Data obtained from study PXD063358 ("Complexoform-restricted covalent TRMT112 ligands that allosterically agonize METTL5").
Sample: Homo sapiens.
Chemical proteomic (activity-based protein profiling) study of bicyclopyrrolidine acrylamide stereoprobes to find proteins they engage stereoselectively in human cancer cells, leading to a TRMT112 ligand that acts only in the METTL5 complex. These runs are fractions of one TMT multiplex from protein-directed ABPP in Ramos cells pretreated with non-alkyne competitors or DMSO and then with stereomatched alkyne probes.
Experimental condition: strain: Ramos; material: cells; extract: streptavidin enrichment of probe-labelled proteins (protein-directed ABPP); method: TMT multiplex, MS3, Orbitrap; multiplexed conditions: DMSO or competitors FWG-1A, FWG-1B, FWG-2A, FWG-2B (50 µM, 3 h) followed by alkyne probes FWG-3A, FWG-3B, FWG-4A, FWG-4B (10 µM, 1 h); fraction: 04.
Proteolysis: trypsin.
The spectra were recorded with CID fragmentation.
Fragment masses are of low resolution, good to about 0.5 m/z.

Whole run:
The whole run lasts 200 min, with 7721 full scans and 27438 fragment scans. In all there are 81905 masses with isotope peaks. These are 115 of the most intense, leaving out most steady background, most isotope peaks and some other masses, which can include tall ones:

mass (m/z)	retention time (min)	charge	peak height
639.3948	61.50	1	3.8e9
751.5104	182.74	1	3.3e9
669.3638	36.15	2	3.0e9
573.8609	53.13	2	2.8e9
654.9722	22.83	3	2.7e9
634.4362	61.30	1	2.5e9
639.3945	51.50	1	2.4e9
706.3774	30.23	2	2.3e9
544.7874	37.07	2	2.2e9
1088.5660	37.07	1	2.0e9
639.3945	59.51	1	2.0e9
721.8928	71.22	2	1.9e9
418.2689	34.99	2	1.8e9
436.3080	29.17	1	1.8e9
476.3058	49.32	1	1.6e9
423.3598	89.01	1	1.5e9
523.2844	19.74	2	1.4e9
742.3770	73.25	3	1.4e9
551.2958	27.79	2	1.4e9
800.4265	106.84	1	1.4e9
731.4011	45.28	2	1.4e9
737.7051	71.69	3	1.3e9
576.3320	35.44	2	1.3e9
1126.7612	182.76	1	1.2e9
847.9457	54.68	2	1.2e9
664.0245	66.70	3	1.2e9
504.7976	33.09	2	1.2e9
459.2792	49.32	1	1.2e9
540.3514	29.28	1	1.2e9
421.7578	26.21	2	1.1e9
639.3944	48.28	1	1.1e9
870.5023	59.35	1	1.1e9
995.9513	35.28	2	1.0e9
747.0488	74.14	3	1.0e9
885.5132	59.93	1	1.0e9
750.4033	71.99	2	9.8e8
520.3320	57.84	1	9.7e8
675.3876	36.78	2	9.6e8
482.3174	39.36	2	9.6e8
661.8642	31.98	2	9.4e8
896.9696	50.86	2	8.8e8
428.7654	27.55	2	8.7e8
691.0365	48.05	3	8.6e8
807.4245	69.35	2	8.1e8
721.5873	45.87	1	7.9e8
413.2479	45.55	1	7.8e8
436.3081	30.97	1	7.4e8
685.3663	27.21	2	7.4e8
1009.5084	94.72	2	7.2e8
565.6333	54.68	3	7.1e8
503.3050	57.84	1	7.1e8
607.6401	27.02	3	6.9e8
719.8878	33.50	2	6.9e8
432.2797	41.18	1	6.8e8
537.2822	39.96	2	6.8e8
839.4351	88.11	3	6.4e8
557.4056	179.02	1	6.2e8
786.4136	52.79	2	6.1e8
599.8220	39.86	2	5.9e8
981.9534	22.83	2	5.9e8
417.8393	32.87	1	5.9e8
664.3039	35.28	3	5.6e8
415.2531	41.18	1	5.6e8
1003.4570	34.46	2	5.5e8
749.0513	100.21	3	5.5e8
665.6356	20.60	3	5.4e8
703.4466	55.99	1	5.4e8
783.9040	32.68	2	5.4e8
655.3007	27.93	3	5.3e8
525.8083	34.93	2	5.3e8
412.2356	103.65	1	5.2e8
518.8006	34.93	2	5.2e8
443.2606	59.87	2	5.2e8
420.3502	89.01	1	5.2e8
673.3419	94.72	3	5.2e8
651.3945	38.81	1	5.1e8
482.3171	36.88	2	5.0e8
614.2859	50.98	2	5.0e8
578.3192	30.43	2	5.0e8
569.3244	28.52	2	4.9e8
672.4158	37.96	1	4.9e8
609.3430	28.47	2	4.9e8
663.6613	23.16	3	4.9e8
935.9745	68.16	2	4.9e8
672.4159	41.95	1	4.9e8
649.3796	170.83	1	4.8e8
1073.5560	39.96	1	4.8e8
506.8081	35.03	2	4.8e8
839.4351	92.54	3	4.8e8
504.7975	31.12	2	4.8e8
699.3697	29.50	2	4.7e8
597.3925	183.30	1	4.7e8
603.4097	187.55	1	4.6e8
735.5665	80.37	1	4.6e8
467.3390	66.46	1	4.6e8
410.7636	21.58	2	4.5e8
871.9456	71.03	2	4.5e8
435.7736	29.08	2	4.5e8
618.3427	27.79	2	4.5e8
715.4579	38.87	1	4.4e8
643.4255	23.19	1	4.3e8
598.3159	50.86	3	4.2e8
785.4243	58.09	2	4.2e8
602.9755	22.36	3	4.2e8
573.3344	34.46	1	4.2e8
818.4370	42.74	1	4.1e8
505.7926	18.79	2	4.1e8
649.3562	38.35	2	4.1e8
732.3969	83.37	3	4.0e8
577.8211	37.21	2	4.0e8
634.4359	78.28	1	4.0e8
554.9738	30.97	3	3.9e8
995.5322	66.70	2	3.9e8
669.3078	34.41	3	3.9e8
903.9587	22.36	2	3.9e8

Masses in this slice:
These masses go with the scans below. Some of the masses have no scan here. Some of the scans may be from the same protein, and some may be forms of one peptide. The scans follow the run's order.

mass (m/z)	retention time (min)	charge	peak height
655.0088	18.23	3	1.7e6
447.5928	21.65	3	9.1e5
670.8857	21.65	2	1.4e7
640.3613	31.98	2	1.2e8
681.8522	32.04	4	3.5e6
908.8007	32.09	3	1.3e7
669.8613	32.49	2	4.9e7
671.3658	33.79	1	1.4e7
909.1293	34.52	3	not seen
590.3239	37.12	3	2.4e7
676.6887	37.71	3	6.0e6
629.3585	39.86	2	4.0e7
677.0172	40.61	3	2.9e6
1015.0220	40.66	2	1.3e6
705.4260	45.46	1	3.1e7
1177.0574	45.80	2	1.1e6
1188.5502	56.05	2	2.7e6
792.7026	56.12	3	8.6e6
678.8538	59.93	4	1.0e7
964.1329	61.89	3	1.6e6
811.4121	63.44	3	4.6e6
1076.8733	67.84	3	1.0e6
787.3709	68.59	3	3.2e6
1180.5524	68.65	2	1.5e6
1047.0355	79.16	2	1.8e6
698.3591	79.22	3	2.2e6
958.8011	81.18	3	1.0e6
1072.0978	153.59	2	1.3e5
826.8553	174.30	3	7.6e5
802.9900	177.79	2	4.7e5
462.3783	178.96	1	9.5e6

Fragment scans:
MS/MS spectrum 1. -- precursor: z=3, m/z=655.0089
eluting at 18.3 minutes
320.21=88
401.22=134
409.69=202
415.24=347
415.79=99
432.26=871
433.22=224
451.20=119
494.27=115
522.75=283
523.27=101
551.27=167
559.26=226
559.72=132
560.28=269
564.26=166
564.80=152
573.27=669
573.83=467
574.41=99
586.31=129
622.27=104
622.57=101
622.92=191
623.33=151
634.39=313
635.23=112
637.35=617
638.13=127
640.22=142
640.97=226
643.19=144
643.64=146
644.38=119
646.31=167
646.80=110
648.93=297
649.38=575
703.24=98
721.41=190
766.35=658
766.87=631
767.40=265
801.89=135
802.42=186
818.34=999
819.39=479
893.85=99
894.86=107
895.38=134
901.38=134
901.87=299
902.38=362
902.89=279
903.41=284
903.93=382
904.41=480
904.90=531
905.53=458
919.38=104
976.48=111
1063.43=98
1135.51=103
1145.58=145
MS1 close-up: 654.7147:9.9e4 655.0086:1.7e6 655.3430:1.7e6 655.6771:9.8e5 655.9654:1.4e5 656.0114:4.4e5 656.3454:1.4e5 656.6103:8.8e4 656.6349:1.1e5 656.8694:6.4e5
Sequence: (+304.21)-RAAPEASGTPSSDAVSR (99%)
Annotated peaks: y8++ (409.69), b5++ or y4-NH3 (415.24), y4 (432.26), y4 13C (433.22), b7++ (494.27), b8++ (522.75), b9++ (573.27), b3-NH3 (586.31), y6 (634.39), y6 13C (635.23), parent-H2O+++ (649.38), y7 (721.41), b13++ (766.35), b14++ (801.89), y8 (818.34), y8 13C (819.39), b16++ (894.86), y9 (919.38), y10 (976.48), y11 (1063.43), b9 (1145.58)

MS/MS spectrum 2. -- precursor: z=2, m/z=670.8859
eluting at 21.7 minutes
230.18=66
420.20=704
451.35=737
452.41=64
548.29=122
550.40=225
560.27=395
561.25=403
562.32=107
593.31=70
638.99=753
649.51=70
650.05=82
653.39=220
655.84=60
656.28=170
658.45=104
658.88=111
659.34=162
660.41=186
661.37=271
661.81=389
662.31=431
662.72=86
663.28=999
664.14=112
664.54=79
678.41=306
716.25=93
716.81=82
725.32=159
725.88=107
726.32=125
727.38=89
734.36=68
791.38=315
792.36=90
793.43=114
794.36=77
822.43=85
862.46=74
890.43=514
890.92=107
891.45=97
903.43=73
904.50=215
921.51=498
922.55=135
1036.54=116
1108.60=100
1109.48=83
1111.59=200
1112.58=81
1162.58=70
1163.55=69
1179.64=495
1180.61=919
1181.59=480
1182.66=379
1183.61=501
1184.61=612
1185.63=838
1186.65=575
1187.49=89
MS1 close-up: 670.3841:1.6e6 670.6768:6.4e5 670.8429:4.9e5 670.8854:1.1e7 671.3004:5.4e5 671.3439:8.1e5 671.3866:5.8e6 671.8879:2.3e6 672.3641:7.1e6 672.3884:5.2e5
Sequence: REFVMQVK(+304.21) (95%)
Annotated peaks: y1 (451.35), y1 13C (452.41), y2 (550.40), y7++ (593.31), y3-H2O (660.41), y3-NH3 (661.37), parent-H2O++ (661.81), b5 (663.28), b5 13C (664.14), y3 (678.41), b6 (791.38), b6 13C (792.36), a7 (862.46), b7 (890.43), y7 (1184.61)

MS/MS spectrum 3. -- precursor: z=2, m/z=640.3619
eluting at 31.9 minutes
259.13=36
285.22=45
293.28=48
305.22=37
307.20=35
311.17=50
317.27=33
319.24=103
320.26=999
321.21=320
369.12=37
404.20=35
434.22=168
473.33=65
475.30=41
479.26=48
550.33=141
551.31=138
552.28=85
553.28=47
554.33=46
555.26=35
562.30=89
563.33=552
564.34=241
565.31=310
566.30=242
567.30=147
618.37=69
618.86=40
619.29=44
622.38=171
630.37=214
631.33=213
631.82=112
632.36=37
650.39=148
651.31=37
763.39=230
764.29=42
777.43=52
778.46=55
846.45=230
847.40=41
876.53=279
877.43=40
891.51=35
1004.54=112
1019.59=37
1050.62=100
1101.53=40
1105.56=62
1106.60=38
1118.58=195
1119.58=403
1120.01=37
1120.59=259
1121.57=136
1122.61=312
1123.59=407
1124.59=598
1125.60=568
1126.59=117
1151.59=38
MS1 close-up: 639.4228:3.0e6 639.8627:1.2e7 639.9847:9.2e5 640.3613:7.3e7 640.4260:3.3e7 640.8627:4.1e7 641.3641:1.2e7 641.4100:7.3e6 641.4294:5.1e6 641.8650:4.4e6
Sequence: (+304.21)-ESELIQTR (95%)
Annotated peaks: y3 (404.20), b1 (434.22), a3 (622.38), y5 (630.37), b3 (650.39), b3 13C (651.31), b4 (763.39), b4 13C (764.29), y7 (846.45), y7 13C (847.40), b5 (876.53), b5 13C (877.43), b6 (1004.54), b7 (1105.56), b7 13C (1106.60)

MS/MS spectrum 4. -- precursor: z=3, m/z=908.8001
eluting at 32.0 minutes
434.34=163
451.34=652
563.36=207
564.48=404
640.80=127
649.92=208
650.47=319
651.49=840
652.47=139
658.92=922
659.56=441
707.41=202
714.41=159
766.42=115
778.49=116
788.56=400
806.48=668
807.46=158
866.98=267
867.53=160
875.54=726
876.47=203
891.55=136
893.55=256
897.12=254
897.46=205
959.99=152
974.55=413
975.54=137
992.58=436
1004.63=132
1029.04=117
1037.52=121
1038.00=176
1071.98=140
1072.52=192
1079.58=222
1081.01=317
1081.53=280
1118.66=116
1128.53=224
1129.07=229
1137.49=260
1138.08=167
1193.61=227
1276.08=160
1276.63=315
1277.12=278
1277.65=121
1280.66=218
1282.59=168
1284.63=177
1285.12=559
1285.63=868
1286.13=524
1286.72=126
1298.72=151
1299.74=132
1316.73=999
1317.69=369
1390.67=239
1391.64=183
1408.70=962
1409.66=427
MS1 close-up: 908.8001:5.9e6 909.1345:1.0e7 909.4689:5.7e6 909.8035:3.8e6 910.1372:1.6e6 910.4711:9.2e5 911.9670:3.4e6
Sequence: (+304.21)-EESGVSVSNSQPTNESHSIK(+304.21) (99%)
Annotated peaks: b1 (434.34), y1 (451.34), b2 (563.36), y2 (564.48), b10++ or y15+++ (640.80), b3 (650.47), y3 (651.49), y3 13C (652.47), y9++ (658.92), b4 (707.41), y11++ (766.42), a5 (778.49), y4 (788.56), b5 (806.48), b5 13C (807.46), y13++ (866.98), y5 (875.54), y5 13C (876.47), b6 (893.55), y15++ or b16-H2O++ (959.99), b7-H2O (974.55), b7-H2O 13C (975.54), b7 (992.58), y6 (1004.63), b17++ (1037.52), b8 (1079.58), b18++ (1081.01), y7 (1118.66), b9 (1193.61), b10 (1280.66), y9-H2O (1298.72), y9 (1316.73), y9 13C (1317.69), b11 (1408.70), b11 13C (1409.66)

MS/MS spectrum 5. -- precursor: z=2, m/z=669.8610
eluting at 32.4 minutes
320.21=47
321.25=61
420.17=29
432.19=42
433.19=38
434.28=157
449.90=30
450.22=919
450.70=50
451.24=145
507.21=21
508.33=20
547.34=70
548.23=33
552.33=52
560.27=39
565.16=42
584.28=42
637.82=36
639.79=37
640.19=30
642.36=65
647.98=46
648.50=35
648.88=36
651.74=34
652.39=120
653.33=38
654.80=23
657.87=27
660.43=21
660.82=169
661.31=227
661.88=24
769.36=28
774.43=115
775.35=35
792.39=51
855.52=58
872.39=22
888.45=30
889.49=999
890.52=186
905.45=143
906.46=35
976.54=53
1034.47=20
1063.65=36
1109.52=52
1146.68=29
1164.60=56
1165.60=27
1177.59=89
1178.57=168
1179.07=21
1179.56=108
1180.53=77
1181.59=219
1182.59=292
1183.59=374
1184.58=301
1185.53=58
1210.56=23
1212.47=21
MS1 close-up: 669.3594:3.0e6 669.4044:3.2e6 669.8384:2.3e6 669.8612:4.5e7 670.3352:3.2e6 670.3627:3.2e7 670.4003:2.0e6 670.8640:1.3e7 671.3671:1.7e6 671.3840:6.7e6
Sequence: (+304.21)-EINIDSSTR (99%)
Annotated peaks: y4-H2O (432.19), b1 (434.28), y4 (450.22), y5 (565.16), parent-H2O++ (660.82), b4 (774.43), y7 (792.39), b5-NH3 (872.39), y8-NH3 (888.45), b5 (889.49), b5 13C (890.52), y8 (905.45), y8 13C (906.46), b6 (976.54), b7 (1063.65), b8-H2O (1146.68), b8 (1164.60), b8 13C (1165.60)

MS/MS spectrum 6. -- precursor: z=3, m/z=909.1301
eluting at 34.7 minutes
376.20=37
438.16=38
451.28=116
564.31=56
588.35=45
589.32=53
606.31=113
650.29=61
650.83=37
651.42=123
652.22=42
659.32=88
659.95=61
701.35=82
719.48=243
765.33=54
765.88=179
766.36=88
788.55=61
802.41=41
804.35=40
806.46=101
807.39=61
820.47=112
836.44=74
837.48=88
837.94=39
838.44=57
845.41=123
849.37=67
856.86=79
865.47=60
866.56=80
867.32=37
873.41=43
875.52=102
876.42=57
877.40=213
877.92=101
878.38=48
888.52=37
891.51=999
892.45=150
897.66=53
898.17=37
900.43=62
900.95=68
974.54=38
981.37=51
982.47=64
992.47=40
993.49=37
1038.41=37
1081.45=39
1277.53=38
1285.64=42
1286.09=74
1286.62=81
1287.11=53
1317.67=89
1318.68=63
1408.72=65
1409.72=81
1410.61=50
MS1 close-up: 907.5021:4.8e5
Sequence: (+304.21)-EESGVSVSN(+0.98)SQPTNESHSIK(+304.21) (40%); else (+304.21)-EESGVSVSNSQPTN(+0.98)ESHSIK(+304.21) (35%)
Annotated peaks (best match): y1 (451.28), y2 (564.31), b3 (650.29), y3 (651.42), y9++ (659.32), y11++ (766.36), y4 (788.55), b13++ (804.35), b5 (806.46), b5 13C (807.39), a6 (865.47), y5 (875.52), y5 13C (876.42), b7-H2O (974.54), b7 (992.47), b18++ (1081.45), b11 (1409.72), b11 13C (1410.61)

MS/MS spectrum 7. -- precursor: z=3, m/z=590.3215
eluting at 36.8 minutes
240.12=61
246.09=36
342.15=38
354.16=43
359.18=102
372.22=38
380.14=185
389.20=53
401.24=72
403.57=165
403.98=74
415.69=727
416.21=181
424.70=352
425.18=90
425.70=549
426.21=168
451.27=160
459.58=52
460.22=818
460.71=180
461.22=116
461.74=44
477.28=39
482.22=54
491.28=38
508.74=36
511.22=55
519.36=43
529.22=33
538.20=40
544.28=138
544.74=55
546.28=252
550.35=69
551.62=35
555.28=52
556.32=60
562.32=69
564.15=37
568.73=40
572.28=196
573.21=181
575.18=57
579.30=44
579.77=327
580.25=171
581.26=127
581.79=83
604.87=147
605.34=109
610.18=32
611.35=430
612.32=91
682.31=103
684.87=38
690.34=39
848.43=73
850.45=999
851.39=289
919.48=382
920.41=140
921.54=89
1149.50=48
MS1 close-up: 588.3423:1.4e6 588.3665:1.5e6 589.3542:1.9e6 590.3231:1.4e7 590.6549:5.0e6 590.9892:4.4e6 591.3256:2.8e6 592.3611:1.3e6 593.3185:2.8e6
Sequence: (+304.21)-DAQASAAPAAPLPER (99%)
Annotated peaks: y3 (401.24), b6++ (424.70), y8++ (425.70), b7-H2O++ (451.27), b7++ (460.22), b2 (491.28), b8++ (508.74), b9++ (544.28), b10++ (579.77), y5 (611.35), y5 13C (612.32), y6 (682.31), b12++ (684.87), b4 (690.34), b6 (848.43), y8 (850.45), y8 13C (851.39), b7 (919.48), b7 13C (920.41)

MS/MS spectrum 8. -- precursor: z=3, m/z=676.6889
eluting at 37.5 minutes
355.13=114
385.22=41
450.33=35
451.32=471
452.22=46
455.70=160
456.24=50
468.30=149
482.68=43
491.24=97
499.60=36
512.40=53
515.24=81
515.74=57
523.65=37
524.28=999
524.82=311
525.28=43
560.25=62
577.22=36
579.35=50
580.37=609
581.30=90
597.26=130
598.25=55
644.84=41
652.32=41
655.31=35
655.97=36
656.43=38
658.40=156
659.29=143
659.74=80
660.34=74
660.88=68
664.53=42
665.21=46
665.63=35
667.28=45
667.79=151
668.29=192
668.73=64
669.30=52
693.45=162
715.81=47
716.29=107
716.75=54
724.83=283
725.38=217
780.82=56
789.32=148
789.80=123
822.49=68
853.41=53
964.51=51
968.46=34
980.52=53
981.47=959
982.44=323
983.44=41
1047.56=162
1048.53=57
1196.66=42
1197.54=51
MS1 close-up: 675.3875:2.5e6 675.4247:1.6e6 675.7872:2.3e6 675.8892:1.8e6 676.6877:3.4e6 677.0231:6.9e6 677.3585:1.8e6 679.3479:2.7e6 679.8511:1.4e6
Sequence: (+304.21)-AEM(+15.99)SNGAPQELEK(+304.21) (99%)
Annotated peaks: y1 (451.32), y1 13C (452.22), b6++ (455.70), b7++ (491.24), y6-H2O++ (515.24), y6++ (524.28), y2 (580.37), y2 13C (581.30), b3 (652.32), b10++ (668.29), y3 (693.45), b11++ (724.83), b12++ (789.32), y4 (822.49), b5 (853.41), b7 (981.47), b7 13C (982.44), y6 (1047.56), y6 13C (1048.53)

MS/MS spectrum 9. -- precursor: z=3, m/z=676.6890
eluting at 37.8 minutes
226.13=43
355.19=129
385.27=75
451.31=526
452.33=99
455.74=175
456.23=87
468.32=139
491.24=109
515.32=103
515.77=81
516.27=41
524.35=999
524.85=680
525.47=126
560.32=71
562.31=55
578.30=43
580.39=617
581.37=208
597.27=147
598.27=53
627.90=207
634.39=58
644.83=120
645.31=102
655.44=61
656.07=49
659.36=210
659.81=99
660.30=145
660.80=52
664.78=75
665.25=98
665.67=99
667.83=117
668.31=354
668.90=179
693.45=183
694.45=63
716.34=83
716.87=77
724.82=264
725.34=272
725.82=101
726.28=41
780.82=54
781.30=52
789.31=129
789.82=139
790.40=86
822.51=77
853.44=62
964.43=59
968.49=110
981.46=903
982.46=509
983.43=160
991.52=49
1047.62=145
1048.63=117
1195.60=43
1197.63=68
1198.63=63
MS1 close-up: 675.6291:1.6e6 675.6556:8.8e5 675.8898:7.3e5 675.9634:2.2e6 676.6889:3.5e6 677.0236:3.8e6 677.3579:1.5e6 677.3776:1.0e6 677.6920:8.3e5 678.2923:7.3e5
Same precursor as scan 8 and at about the same time. Shared peaks include that scan's b10++, b12++, y1, y2, y3, y4, y6 and y6++.
Sequence: (+304.21)-AEM(+15.99)SNGAPQELEK(+304.21) (99%)
Annotated peaks: y1++ (226.13), y1 (451.31), y1 13C (452.33), b6++ (455.74), b7++ (491.24), y6-H2O++ (515.32), y6++ (524.35), y7++ (560.32), y2-H2O (562.31), y2 (580.39), y2 13C (581.37), b3-H2O (634.39), y9++ (645.31), b10-H2O++ (659.36), b10++ (668.31), y3 (693.45), y3 13C (694.45), b11++ (725.34), b12++ (789.82), y4 (822.51), b5 (853.44), b7-NH3 (964.43), b7 (981.46), b7 13C (982.46), y6 (1047.62), y6 13C (1048.63)

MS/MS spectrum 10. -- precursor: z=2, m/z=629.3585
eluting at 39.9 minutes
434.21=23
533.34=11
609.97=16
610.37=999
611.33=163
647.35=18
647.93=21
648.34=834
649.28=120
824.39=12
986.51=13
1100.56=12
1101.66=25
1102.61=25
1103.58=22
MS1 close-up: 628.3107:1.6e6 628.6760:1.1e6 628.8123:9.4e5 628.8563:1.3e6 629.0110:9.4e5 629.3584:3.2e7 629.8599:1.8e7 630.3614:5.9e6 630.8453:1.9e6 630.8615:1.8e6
Sequence: (+304.21)-EVDPQLPR (98%)
Annotated peaks: b1 (434.21), b2 (533.34), y5 (610.37), y5 13C (611.33), b3 (648.34), b3 13C (649.28), y7 (824.39), b6 (986.51)

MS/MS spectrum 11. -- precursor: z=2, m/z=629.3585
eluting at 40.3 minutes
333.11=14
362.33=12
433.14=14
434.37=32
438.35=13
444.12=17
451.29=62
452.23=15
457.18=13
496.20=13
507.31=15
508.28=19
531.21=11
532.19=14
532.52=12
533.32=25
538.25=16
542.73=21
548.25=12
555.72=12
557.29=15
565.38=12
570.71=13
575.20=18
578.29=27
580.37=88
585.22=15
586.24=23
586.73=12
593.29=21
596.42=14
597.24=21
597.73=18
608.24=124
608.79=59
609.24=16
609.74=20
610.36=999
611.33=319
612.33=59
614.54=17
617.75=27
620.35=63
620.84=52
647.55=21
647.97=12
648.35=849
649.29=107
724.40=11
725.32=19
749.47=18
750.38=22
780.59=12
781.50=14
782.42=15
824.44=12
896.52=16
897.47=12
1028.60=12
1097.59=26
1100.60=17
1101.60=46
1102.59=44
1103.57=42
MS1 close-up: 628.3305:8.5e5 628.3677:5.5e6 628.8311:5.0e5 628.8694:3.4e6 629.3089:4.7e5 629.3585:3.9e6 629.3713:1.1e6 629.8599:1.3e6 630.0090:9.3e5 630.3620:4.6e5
The same precursor as scan 10 and at about the same time. Shared peaks include that scan's b1, b2, b3 and y5.
Sequence: (+304.21)-EVDPQLPR (70%)
Annotated peaks: b1 (434.37), b2 (533.32), y5-NH3 (593.29), y5 (610.36), y5 13C (611.33), b3 (648.35), b3 13C (649.29)

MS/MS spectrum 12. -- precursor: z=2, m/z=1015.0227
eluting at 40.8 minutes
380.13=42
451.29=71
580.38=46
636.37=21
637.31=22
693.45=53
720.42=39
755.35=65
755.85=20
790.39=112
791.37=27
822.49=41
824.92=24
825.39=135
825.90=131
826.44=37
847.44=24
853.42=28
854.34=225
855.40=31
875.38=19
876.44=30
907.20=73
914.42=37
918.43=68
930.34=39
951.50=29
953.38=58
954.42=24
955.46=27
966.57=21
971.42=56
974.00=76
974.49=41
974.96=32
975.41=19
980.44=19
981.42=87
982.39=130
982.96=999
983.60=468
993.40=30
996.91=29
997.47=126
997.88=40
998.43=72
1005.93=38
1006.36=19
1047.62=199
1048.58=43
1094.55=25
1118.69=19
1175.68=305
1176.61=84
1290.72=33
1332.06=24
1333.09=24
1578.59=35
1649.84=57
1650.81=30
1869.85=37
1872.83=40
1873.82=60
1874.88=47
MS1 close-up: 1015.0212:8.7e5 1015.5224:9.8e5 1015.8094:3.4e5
Against scan 9, this peptide measures about 0.99 Da heavier. The peaks in common include that scan's y1, y2, y3, y4 and y6.
Sequence: (+304.21)-AEM(+15.99)SN(+0.98)GAPQELEK(+304.21) (98%)
Annotated peaks: y1 (451.29), y2 (580.38), y3 (693.45), y4 (822.49), b5 (854.34), b5 13C (855.40), b7 (982.39), y6 (1047.62), y6 13C (1048.58), y7 (1118.69), y8 (1175.68), y8 13C (1176.61), y9 (1290.72), b12 (1578.59)

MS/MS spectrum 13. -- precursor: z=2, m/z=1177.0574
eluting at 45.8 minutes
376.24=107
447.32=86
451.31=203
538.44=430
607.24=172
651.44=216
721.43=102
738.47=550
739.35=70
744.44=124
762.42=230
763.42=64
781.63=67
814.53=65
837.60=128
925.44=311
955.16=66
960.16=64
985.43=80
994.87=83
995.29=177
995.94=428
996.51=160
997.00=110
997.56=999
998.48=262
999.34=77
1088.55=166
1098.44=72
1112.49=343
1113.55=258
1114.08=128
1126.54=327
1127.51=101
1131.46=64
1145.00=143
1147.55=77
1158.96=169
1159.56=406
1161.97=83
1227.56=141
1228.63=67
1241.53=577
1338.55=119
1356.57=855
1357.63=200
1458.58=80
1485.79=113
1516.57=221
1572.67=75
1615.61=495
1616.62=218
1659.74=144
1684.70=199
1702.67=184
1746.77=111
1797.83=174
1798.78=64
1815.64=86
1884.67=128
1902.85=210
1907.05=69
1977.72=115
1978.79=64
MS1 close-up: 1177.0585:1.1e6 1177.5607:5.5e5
Sequence: (+304.21)-AAC(+57.02)SSSEEDDC(+57.02)VSLSK(+304.21) (99%)
Annotated peaks: b1 (376.24), b2 (447.32), y1 (451.31), y2 (538.44), b3 (607.24), y3 (651.44), y4-NH3 (721.43), y4 (738.47), y4 13C (739.35), y5 (837.60), y6 (997.56), y6 13C (998.48), a8 (1098.44), y7 (1112.49), y7 13C (1113.55), b8 (1126.54), b8 13C (1127.51), y8 (1227.56), y8 13C (1228.63), b9 (1241.53), b10-H2O (1338.55), y9 or b10 (1356.57), y10 (1485.79), b11 (1516.57), y11 (1572.67), b12 (1615.61), b12 13C (1616.62), y12 (1659.74), b13-H2O (1684.70), b13 (1702.67), y13 (1746.77), b14-H2O (1797.83), b14 (1815.64), b15 (1902.85), y15 (1977.72), y15 13C (1978.79)

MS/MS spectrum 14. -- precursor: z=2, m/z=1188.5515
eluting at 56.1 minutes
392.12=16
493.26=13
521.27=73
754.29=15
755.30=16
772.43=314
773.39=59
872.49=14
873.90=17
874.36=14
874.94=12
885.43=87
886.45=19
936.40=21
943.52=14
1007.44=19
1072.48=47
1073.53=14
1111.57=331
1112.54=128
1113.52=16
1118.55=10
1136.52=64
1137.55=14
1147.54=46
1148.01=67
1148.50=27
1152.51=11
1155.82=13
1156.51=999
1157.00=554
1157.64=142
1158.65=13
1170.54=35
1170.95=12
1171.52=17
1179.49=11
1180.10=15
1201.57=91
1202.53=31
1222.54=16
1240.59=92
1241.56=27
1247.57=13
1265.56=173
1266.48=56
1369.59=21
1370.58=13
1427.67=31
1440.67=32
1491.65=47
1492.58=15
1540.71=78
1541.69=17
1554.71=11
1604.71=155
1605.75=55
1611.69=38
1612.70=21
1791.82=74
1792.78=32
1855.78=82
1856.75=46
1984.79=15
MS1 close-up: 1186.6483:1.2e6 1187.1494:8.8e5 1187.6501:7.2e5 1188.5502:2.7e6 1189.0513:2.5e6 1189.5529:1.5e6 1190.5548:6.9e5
Sequence: (+304.21)-SEPM(+15.99)GNAEEPEIPYSYSR (99%)
Annotated peaks: a2 (493.26), b2 (521.27), y6 (772.43), y6 13C (773.39), y7 (885.43), y7 13C (886.45), b6 (936.40), b7 (1007.44), y9 (1111.57), y9 13C (1112.54), b8 (1136.52), b8 13C (1137.55), y10-H2O (1222.54), y10 (1240.59), y10 13C (1241.56), b9-H2O (1247.57), b9 (1265.56), b9 13C (1266.48), y11 (1369.59), y11 13C (1370.58), y12 (1440.67), b11 (1491.65), b11 13C (1492.58), b12 (1604.71), b12 13C (1605.75), y14 (1611.69), y14 13C (1612.70), y16 (1855.78), y16 13C (1856.75)

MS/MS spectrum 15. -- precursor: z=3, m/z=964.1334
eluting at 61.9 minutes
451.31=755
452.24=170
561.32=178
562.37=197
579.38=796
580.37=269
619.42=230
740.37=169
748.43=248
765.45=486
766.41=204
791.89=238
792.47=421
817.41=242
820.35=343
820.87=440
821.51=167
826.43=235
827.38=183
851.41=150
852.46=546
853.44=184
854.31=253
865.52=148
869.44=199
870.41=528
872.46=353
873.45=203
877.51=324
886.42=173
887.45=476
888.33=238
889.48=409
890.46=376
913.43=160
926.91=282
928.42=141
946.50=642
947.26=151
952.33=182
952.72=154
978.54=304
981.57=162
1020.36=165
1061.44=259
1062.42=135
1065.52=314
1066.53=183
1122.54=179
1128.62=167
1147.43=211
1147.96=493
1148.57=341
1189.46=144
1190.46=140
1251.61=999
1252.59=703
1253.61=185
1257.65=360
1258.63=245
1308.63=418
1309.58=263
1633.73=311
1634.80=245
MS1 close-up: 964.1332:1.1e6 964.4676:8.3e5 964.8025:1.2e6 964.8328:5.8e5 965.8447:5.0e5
Sequence: (+304.21)-QSVEETSGEGPEVEM(+15.99)ESWQK(+304.21) (99%)
Annotated peaks: y1 (451.31), y1 13C (452.24), y2-H2O (561.32), y2-NH3 (562.37), y2 (579.38), y2 13C (580.37), b3 (619.42), b4 (748.43), y3 (765.45), y3 13C (766.41), y10++ (791.89), b13++ (817.41), y11++ (820.87), y4 (852.46), y4 13C (853.44), b5 (877.51), y13++ (913.43), b15-H2O++ (946.50), b6 (978.54), y5 (981.57), b16++ (1020.36), b7 (1065.52), b7 13C (1066.53), b8 (1122.54), y6 (1128.62), b9 (1251.61), b9 13C (1252.59), y7 (1257.65), y7 13C (1258.63), b10 (1308.63), b10 13C (1309.58), b13 (1633.73), b13 13C (1634.80)

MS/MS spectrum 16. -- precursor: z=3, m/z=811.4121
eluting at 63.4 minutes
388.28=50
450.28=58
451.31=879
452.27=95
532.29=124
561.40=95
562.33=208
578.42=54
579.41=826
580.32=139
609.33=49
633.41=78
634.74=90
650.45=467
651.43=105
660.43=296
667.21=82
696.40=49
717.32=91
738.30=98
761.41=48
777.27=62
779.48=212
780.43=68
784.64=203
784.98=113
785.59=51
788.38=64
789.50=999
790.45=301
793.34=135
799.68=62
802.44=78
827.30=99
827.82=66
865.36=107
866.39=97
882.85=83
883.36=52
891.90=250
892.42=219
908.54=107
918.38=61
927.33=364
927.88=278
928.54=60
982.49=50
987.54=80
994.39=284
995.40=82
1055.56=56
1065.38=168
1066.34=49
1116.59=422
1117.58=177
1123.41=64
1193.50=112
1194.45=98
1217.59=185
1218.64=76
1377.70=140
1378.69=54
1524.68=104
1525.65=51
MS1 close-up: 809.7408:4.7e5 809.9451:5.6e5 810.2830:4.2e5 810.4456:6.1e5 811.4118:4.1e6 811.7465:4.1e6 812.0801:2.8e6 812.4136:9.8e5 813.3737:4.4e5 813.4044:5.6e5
Sequence: (+304.21)-NIQEPTETC(+57.02)FEEAQK(+304.21) (99%)
Annotated peaks: y1 (451.31), y1 13C (452.27), b2 (532.29), y2-H2O (561.40), y2-NH3 (562.33), y2 (579.41), y2 13C (580.32), b8++ (609.33), y3-NH3 (633.41), y3 (650.45), y3 13C (651.43), b3 (660.43), y4 (779.48), y4 13C (780.43), b4 (789.50), b4 13C (790.45), b11++ (827.30), b12-H2O++ (882.85), b12++ (891.90), y5 (908.54), b13-H2O++ (918.38), b13++ (927.33), b14-H2O++ (982.49), b6 (987.54), y6 (1055.56), b7 (1116.59), b7 13C (1117.58), b8 (1217.59), b8 13C (1218.64), b9 (1377.70), b9 13C (1378.69), b10 (1524.68), b10 13C (1525.65)

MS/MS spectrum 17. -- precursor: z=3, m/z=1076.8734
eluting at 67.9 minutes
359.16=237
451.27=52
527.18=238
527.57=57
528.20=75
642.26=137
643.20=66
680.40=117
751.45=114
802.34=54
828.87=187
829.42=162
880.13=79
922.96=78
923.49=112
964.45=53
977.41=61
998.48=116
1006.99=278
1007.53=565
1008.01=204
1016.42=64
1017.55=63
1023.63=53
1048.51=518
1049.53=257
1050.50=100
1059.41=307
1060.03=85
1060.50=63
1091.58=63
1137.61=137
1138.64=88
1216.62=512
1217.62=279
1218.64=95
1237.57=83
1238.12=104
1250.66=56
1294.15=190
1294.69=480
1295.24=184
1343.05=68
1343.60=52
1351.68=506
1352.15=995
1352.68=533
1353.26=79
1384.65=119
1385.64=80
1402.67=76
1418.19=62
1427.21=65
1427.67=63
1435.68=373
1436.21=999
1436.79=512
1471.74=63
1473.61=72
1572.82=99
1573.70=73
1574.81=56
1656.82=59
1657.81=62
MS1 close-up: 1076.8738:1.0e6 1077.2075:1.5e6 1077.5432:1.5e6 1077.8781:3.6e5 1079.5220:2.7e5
Sequence: (+304.21)-SLNGGDEAPAPASTPQEDK(+304.21)LDPAPEN (90%)
Annotated peaks: y3 (359.16), y5 (527.18), y6 (642.26), y6 13C (643.20), y12++ (828.87), y14++ (922.96), b17++ (964.45), b7 (977.41), y16-NH3++ or y16-H2O++ (998.48), y16++ (1006.99), b8 (1048.51), b8 13C (1049.53), b10 (1216.62), b10 13C (1217.62), b19++ (1238.12), b20++ (1294.15), b21++ (1352.15), b12 (1384.65), b12 13C (1385.64), b23++ (1436.21), b13 (1471.74), b14 (1572.82), b14 13C (1573.70), y12 (1656.82), y12 13C (1657.81)

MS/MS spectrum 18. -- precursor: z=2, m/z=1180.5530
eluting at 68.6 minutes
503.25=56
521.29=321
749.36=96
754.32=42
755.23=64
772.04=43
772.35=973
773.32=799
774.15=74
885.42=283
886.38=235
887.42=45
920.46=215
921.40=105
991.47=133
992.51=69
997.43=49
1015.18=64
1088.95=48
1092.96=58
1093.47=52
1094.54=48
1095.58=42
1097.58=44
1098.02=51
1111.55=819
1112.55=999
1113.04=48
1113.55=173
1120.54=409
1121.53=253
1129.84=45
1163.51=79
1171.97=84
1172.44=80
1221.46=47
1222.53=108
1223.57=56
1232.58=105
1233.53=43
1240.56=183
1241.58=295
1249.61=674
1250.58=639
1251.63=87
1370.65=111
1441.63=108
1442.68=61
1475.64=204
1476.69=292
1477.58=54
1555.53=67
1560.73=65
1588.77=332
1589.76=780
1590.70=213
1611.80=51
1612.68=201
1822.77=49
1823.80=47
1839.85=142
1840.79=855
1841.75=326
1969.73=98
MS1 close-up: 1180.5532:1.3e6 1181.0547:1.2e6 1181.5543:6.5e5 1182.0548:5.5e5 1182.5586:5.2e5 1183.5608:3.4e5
Compared with scan 14, this peptide measures about 16.00 Da lighter. Recurring here: that scan's b2, y6, y7, y9, y10 and y14. Moved by the same mass: scan 14's b6 to 920.46, b7 to 991.47, b8 to 1120.54, b9 to 1249.61, b11 to 1475.64.
Sequence: (+304.21)-SEPMGNAEEPEIPYSYSR (90%)
Annotated peaks: b2-H2O (503.25), b2 (521.29), b4 (749.36), y6-H2O (754.32), y6 (772.35), y7 (885.42), b6 (920.46), b6 13C (921.40), b7 (991.47), b7 13C (992.51), y8-NH3 (997.43), y9-H2O (1093.47), y9 (1111.55), b8 (1120.54), b8 13C (1121.53), parent-NH3++ (1172.44), y10-H2O (1222.53), b9-NH3 (1232.58), b9-NH3 13C (1233.53), y10 (1240.56), b9 (1249.61), b9 13C (1250.58), b11 (1475.64), a12 (1560.73), b12 (1588.77), y14 (1611.80), y16-NH3 (1822.77), y16-NH3 13C (1823.80), y16 (1839.85)

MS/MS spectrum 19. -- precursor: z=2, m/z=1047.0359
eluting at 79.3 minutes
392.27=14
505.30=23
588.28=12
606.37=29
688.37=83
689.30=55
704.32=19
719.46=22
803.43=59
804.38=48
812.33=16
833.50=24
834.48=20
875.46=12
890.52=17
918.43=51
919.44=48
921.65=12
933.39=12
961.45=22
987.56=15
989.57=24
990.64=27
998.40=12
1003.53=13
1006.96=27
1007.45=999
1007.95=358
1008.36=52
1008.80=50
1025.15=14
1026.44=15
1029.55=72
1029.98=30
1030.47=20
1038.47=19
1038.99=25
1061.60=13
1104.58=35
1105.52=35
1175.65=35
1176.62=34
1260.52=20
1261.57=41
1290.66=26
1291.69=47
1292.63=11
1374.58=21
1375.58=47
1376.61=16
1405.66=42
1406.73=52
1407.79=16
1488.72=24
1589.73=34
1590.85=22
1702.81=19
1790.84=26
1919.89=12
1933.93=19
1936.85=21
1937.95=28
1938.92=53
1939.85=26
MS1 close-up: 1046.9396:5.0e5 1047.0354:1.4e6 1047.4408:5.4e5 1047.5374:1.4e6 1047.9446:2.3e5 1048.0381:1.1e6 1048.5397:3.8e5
Sequence: (+304.21)-SLTINGVADDDALAEER (90%)
Annotated peaks: b1 (392.27), b2 (505.30), b3 (606.37), y6 (688.37), b4 (719.46), y7 (803.43), b5 (833.50), b6 (890.52), y8 (918.43), a7 (961.45), b7 (989.57), y10 (1104.58), b9 (1175.65), y12 (1260.52), b10 (1290.66), y13 (1374.58), b11 (1405.66), b13 (1589.73), b13 13C (1590.85)

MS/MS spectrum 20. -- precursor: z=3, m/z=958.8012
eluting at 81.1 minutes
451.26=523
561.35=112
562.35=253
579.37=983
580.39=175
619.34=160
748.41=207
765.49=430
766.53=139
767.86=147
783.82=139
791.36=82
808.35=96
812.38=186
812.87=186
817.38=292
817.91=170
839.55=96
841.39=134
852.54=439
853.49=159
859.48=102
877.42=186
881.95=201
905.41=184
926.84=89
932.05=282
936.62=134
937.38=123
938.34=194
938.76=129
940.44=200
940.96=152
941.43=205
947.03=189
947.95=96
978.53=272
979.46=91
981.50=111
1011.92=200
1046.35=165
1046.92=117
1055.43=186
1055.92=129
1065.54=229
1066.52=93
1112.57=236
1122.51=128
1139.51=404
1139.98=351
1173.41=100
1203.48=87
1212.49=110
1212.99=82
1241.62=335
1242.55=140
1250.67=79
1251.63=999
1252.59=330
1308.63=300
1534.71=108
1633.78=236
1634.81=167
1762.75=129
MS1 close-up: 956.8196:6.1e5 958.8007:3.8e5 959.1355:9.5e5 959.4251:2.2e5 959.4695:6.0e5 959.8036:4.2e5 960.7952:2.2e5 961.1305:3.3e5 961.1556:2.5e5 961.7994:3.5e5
Compared with scan 15, this peptide measures about 16.00 Da lighter. Shared peaks include scan 15's b10, b13, b13++, y1, y2, y3, y4 and y5. Shifted by that mass, divided by the ion's charge: scan 15's b16++ to 1011.92, y6 to 1112.57, y7 to 1241.62, y10++ to 783.82, y11++ to 812.87.
Sequence: (+304.21)-QSVEETSGEGPEVEMESWQK(+304.21) (99%)
Annotated peaks: y1 (451.26), y2-H2O (561.35), y2-NH3 (562.35), y2 (579.37), y2 13C (580.39), b3 (619.34), b4 (748.41), y3 (765.49), y3 13C (766.53), b12++ (767.86), y10++ (783.82), b13-H2O++ (808.35), y11++ (812.87), b13++ (817.38), y4 (852.54), y4 13C (853.49), b5-H2O (859.48), b5 (877.42), b14++ (881.95), y13++ (905.41), b6 (978.53), b6 13C (979.46), y5 (981.50), b16++ (1011.92), b17++ (1055.43), b7 (1065.54), b7 13C (1066.52), y6 (1112.57), b8 (1122.51), b18-H2O++ (1139.51), b19++ or y19-H2O++ (1212.49), y7 (1241.62), y7 13C (1242.55), b9 (1251.63), b9 13C (1252.59), b10 (1308.63), b12 (1534.71), b13 (1633.78), b13 13C (1634.81), b14 (1762.75)

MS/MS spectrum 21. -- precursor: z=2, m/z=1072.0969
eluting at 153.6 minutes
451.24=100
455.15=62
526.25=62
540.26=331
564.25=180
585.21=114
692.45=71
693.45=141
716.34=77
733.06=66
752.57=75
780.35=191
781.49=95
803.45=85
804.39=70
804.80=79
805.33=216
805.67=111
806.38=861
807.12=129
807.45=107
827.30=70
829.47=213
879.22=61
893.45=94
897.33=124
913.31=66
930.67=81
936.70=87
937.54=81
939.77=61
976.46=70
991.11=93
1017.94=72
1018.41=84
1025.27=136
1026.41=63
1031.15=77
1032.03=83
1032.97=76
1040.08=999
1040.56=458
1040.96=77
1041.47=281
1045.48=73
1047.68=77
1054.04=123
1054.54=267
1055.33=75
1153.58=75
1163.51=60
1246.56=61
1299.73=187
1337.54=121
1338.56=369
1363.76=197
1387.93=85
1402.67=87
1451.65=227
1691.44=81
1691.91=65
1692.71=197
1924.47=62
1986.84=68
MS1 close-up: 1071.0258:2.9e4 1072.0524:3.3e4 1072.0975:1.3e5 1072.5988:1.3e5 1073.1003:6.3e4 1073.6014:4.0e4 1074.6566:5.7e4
Sequence: (+304.21)-TFNLPLLM(+15.99)LGGGGYTIR (90%)
Annotated peaks: a4 (752.57), y8 or b4 (780.35), y9 (893.45), y10 (1040.08), y11 (1153.58), y13 or b9 (1363.76), b10-H2O (1402.67)

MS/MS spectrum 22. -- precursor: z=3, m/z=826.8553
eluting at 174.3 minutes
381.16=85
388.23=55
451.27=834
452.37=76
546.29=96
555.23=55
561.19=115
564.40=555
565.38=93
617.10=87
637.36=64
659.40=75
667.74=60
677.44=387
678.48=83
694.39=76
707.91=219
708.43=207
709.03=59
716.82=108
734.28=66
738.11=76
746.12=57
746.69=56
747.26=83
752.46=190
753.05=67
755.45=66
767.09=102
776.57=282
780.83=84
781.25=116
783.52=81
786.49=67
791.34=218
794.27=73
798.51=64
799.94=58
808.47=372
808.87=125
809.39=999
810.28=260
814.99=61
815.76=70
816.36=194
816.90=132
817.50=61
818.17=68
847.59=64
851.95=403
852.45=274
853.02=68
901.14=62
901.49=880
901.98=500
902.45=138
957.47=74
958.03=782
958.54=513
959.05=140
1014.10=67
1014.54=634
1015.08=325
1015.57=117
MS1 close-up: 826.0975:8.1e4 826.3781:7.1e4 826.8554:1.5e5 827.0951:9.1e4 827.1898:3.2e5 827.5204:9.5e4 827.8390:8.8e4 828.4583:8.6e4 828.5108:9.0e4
Sequence: (+304.21)-YLLPLSALGTVAGAAVLLK(+304.21) (90%)
Annotated peaks: y1 (451.27), y1 13C (452.37), y2-H2O (546.29), y2 (564.40), y2 13C (565.38), b9++ (617.10), y3-H2O (659.40), y3 (677.44), y3 13C (678.48), b3 (694.39), b11-H2O++ (707.91), b11++ (716.82), b12++ (752.46), y4 (776.57), b13++ (781.25), b4 (791.34), b14++ (816.36), y5 (847.59), b15++ (851.95), b16++ (901.49), b17++ (958.03), b18++ (1014.54)

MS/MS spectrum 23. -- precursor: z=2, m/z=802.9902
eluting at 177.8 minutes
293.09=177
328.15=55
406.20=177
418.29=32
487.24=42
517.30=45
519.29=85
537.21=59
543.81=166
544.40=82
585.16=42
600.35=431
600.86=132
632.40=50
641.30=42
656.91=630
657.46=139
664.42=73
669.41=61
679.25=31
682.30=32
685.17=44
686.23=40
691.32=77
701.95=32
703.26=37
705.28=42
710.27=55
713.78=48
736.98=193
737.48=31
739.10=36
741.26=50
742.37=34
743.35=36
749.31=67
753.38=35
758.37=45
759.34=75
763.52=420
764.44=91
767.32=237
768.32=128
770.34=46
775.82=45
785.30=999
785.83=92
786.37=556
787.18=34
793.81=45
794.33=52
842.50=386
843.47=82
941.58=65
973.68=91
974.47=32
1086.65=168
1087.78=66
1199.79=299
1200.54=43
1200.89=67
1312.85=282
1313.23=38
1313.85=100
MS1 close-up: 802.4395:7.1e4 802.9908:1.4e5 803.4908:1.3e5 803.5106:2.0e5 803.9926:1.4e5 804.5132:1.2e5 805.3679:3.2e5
Sequence: (+304.21)-LVFVPLLLLC(+57.02)N (99%)
Annotated peaks: y2 (293.09), y3 (406.20), b1 (418.29), b2 (517.30), y4 (519.29), y5 (632.40), b3 (664.42), b4 (763.52), b4 13C (764.44), y7 (842.50), y7 13C (843.47), y8 (941.58), b6 (973.68), b7 (1086.65), b7 13C (1087.78), b8 (1199.79), b9 (1312.85)

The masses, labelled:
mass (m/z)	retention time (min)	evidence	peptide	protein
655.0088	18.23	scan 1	(+304.21)-RAAPEASGTPSSDAVSR	CORO1A
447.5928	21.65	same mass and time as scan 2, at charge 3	REFVMQVK(+304.21)	STAU2 (or a close relative)
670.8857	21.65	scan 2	REFVMQVK(+304.21)	STAU2 (or a close relative)
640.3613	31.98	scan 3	(+304.21)-ESELIQTR	IKZF3 (or a close relative)
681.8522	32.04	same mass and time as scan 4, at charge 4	(+304.21)-EESGVSVSNSQPTNESHSIK(+304.21)	SLC29A1
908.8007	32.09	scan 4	(+304.21)-EESGVSVSNSQPTNESHSIK(+304.21)	SLC29A1
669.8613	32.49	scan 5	(+304.21)-EINIDSSTR	RGS13
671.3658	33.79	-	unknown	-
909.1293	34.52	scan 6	(+304.21)-EESGVSVSN(+0.98)SQPTNESHSIK(+304.21) (only a guess)	SLC29A1, if the peptide is right
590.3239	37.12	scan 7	(+304.21)-DAQASAAPAAPLPER	SLC29A1
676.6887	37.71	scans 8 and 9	(+304.21)-AEM(+15.99)SNGAPQELEK(+304.21)	IKZF3
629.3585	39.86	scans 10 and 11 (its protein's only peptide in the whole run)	(+304.21)-EVDPQLPR	NIBAN3 (rests on one peptide)
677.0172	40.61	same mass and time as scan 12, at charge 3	(+304.21)-AEM(+15.99)SN(+0.98)GAPQELEK(+304.21)	IKZF3
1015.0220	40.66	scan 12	(+304.21)-AEM(+15.99)SN(+0.98)GAPQELEK(+304.21)	IKZF3
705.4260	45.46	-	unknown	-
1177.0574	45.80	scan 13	(+304.21)-AAC(+57.02)SSSEEDDC(+57.02)VSLSK(+304.21)	MTFR1L
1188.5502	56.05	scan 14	(+304.21)-SEPM(+15.99)GNAEEPEIPYSYSR	IKZF3
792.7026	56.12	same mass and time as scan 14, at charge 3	(+304.21)-SEPM(+15.99)GNAEEPEIPYSYSR	IKZF3
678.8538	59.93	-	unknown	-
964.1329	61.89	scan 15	(+304.21)-QSVEETSGEGPEVEM(+15.99)ESWQK(+304.21)	CEP85
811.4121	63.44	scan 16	(+304.21)-NIQEPTETC(+57.02)FEEAQK(+304.21)	RGS13
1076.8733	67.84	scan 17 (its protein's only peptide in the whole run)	(+304.21)-SLNGGDEAPAPASTPQEDK(+304.21)LDPAPEN	DEF6 (rests on one peptide)
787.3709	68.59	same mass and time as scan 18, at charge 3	(+304.21)-SEPMGNAEEPEIPYSYSR	IKZF3
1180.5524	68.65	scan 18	(+304.21)-SEPMGNAEEPEIPYSYSR	IKZF3
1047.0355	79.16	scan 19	(+304.21)-SLTINGVADDDALAEER	DNAJB6
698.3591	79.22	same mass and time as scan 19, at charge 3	(+304.21)-SLTINGVADDDALAEER	DNAJB6
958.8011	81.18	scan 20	(+304.21)-QSVEETSGEGPEVEMESWQK(+304.21)	CEP85
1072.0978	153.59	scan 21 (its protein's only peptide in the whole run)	(+304.21)-TFNLPLLM(+15.99)LGGGGYTIR	HDAC2 (rests on one peptide)
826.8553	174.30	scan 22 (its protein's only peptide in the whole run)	(+304.21)-YLLPLSALGTVAGAAVLLK(+304.21)	RDH13 (rests on one peptide)
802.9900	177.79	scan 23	(+304.21)-LVFVPLLLLC(+57.02)N	SLC29A1
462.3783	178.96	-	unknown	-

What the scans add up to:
- Scans 3, 8, 9, 12, 14 and 18: 3 peptides of Zinc finger protein Aiolos (IKZF3, Q9UKT9). These scans cover residues 74-91, 295-302 and 349-361 of its 509 residues. 1 of the peptides could also come from a close relative.
- Scans 4, 7 and 23: 3 peptides of Equilibrative nucleoside transporter 1 (SLC29A1, Q99808). These scans cover residues 59-73, 264-283 and 369-379 of its 456 residues. Scan 6 may belong here too.
- Scans 5 and 16: 2 peptides of Regulator of G-protein signaling 13 (RGS13, O14921). These scans cover residues 98-106 and 112-126 of its 159 residues.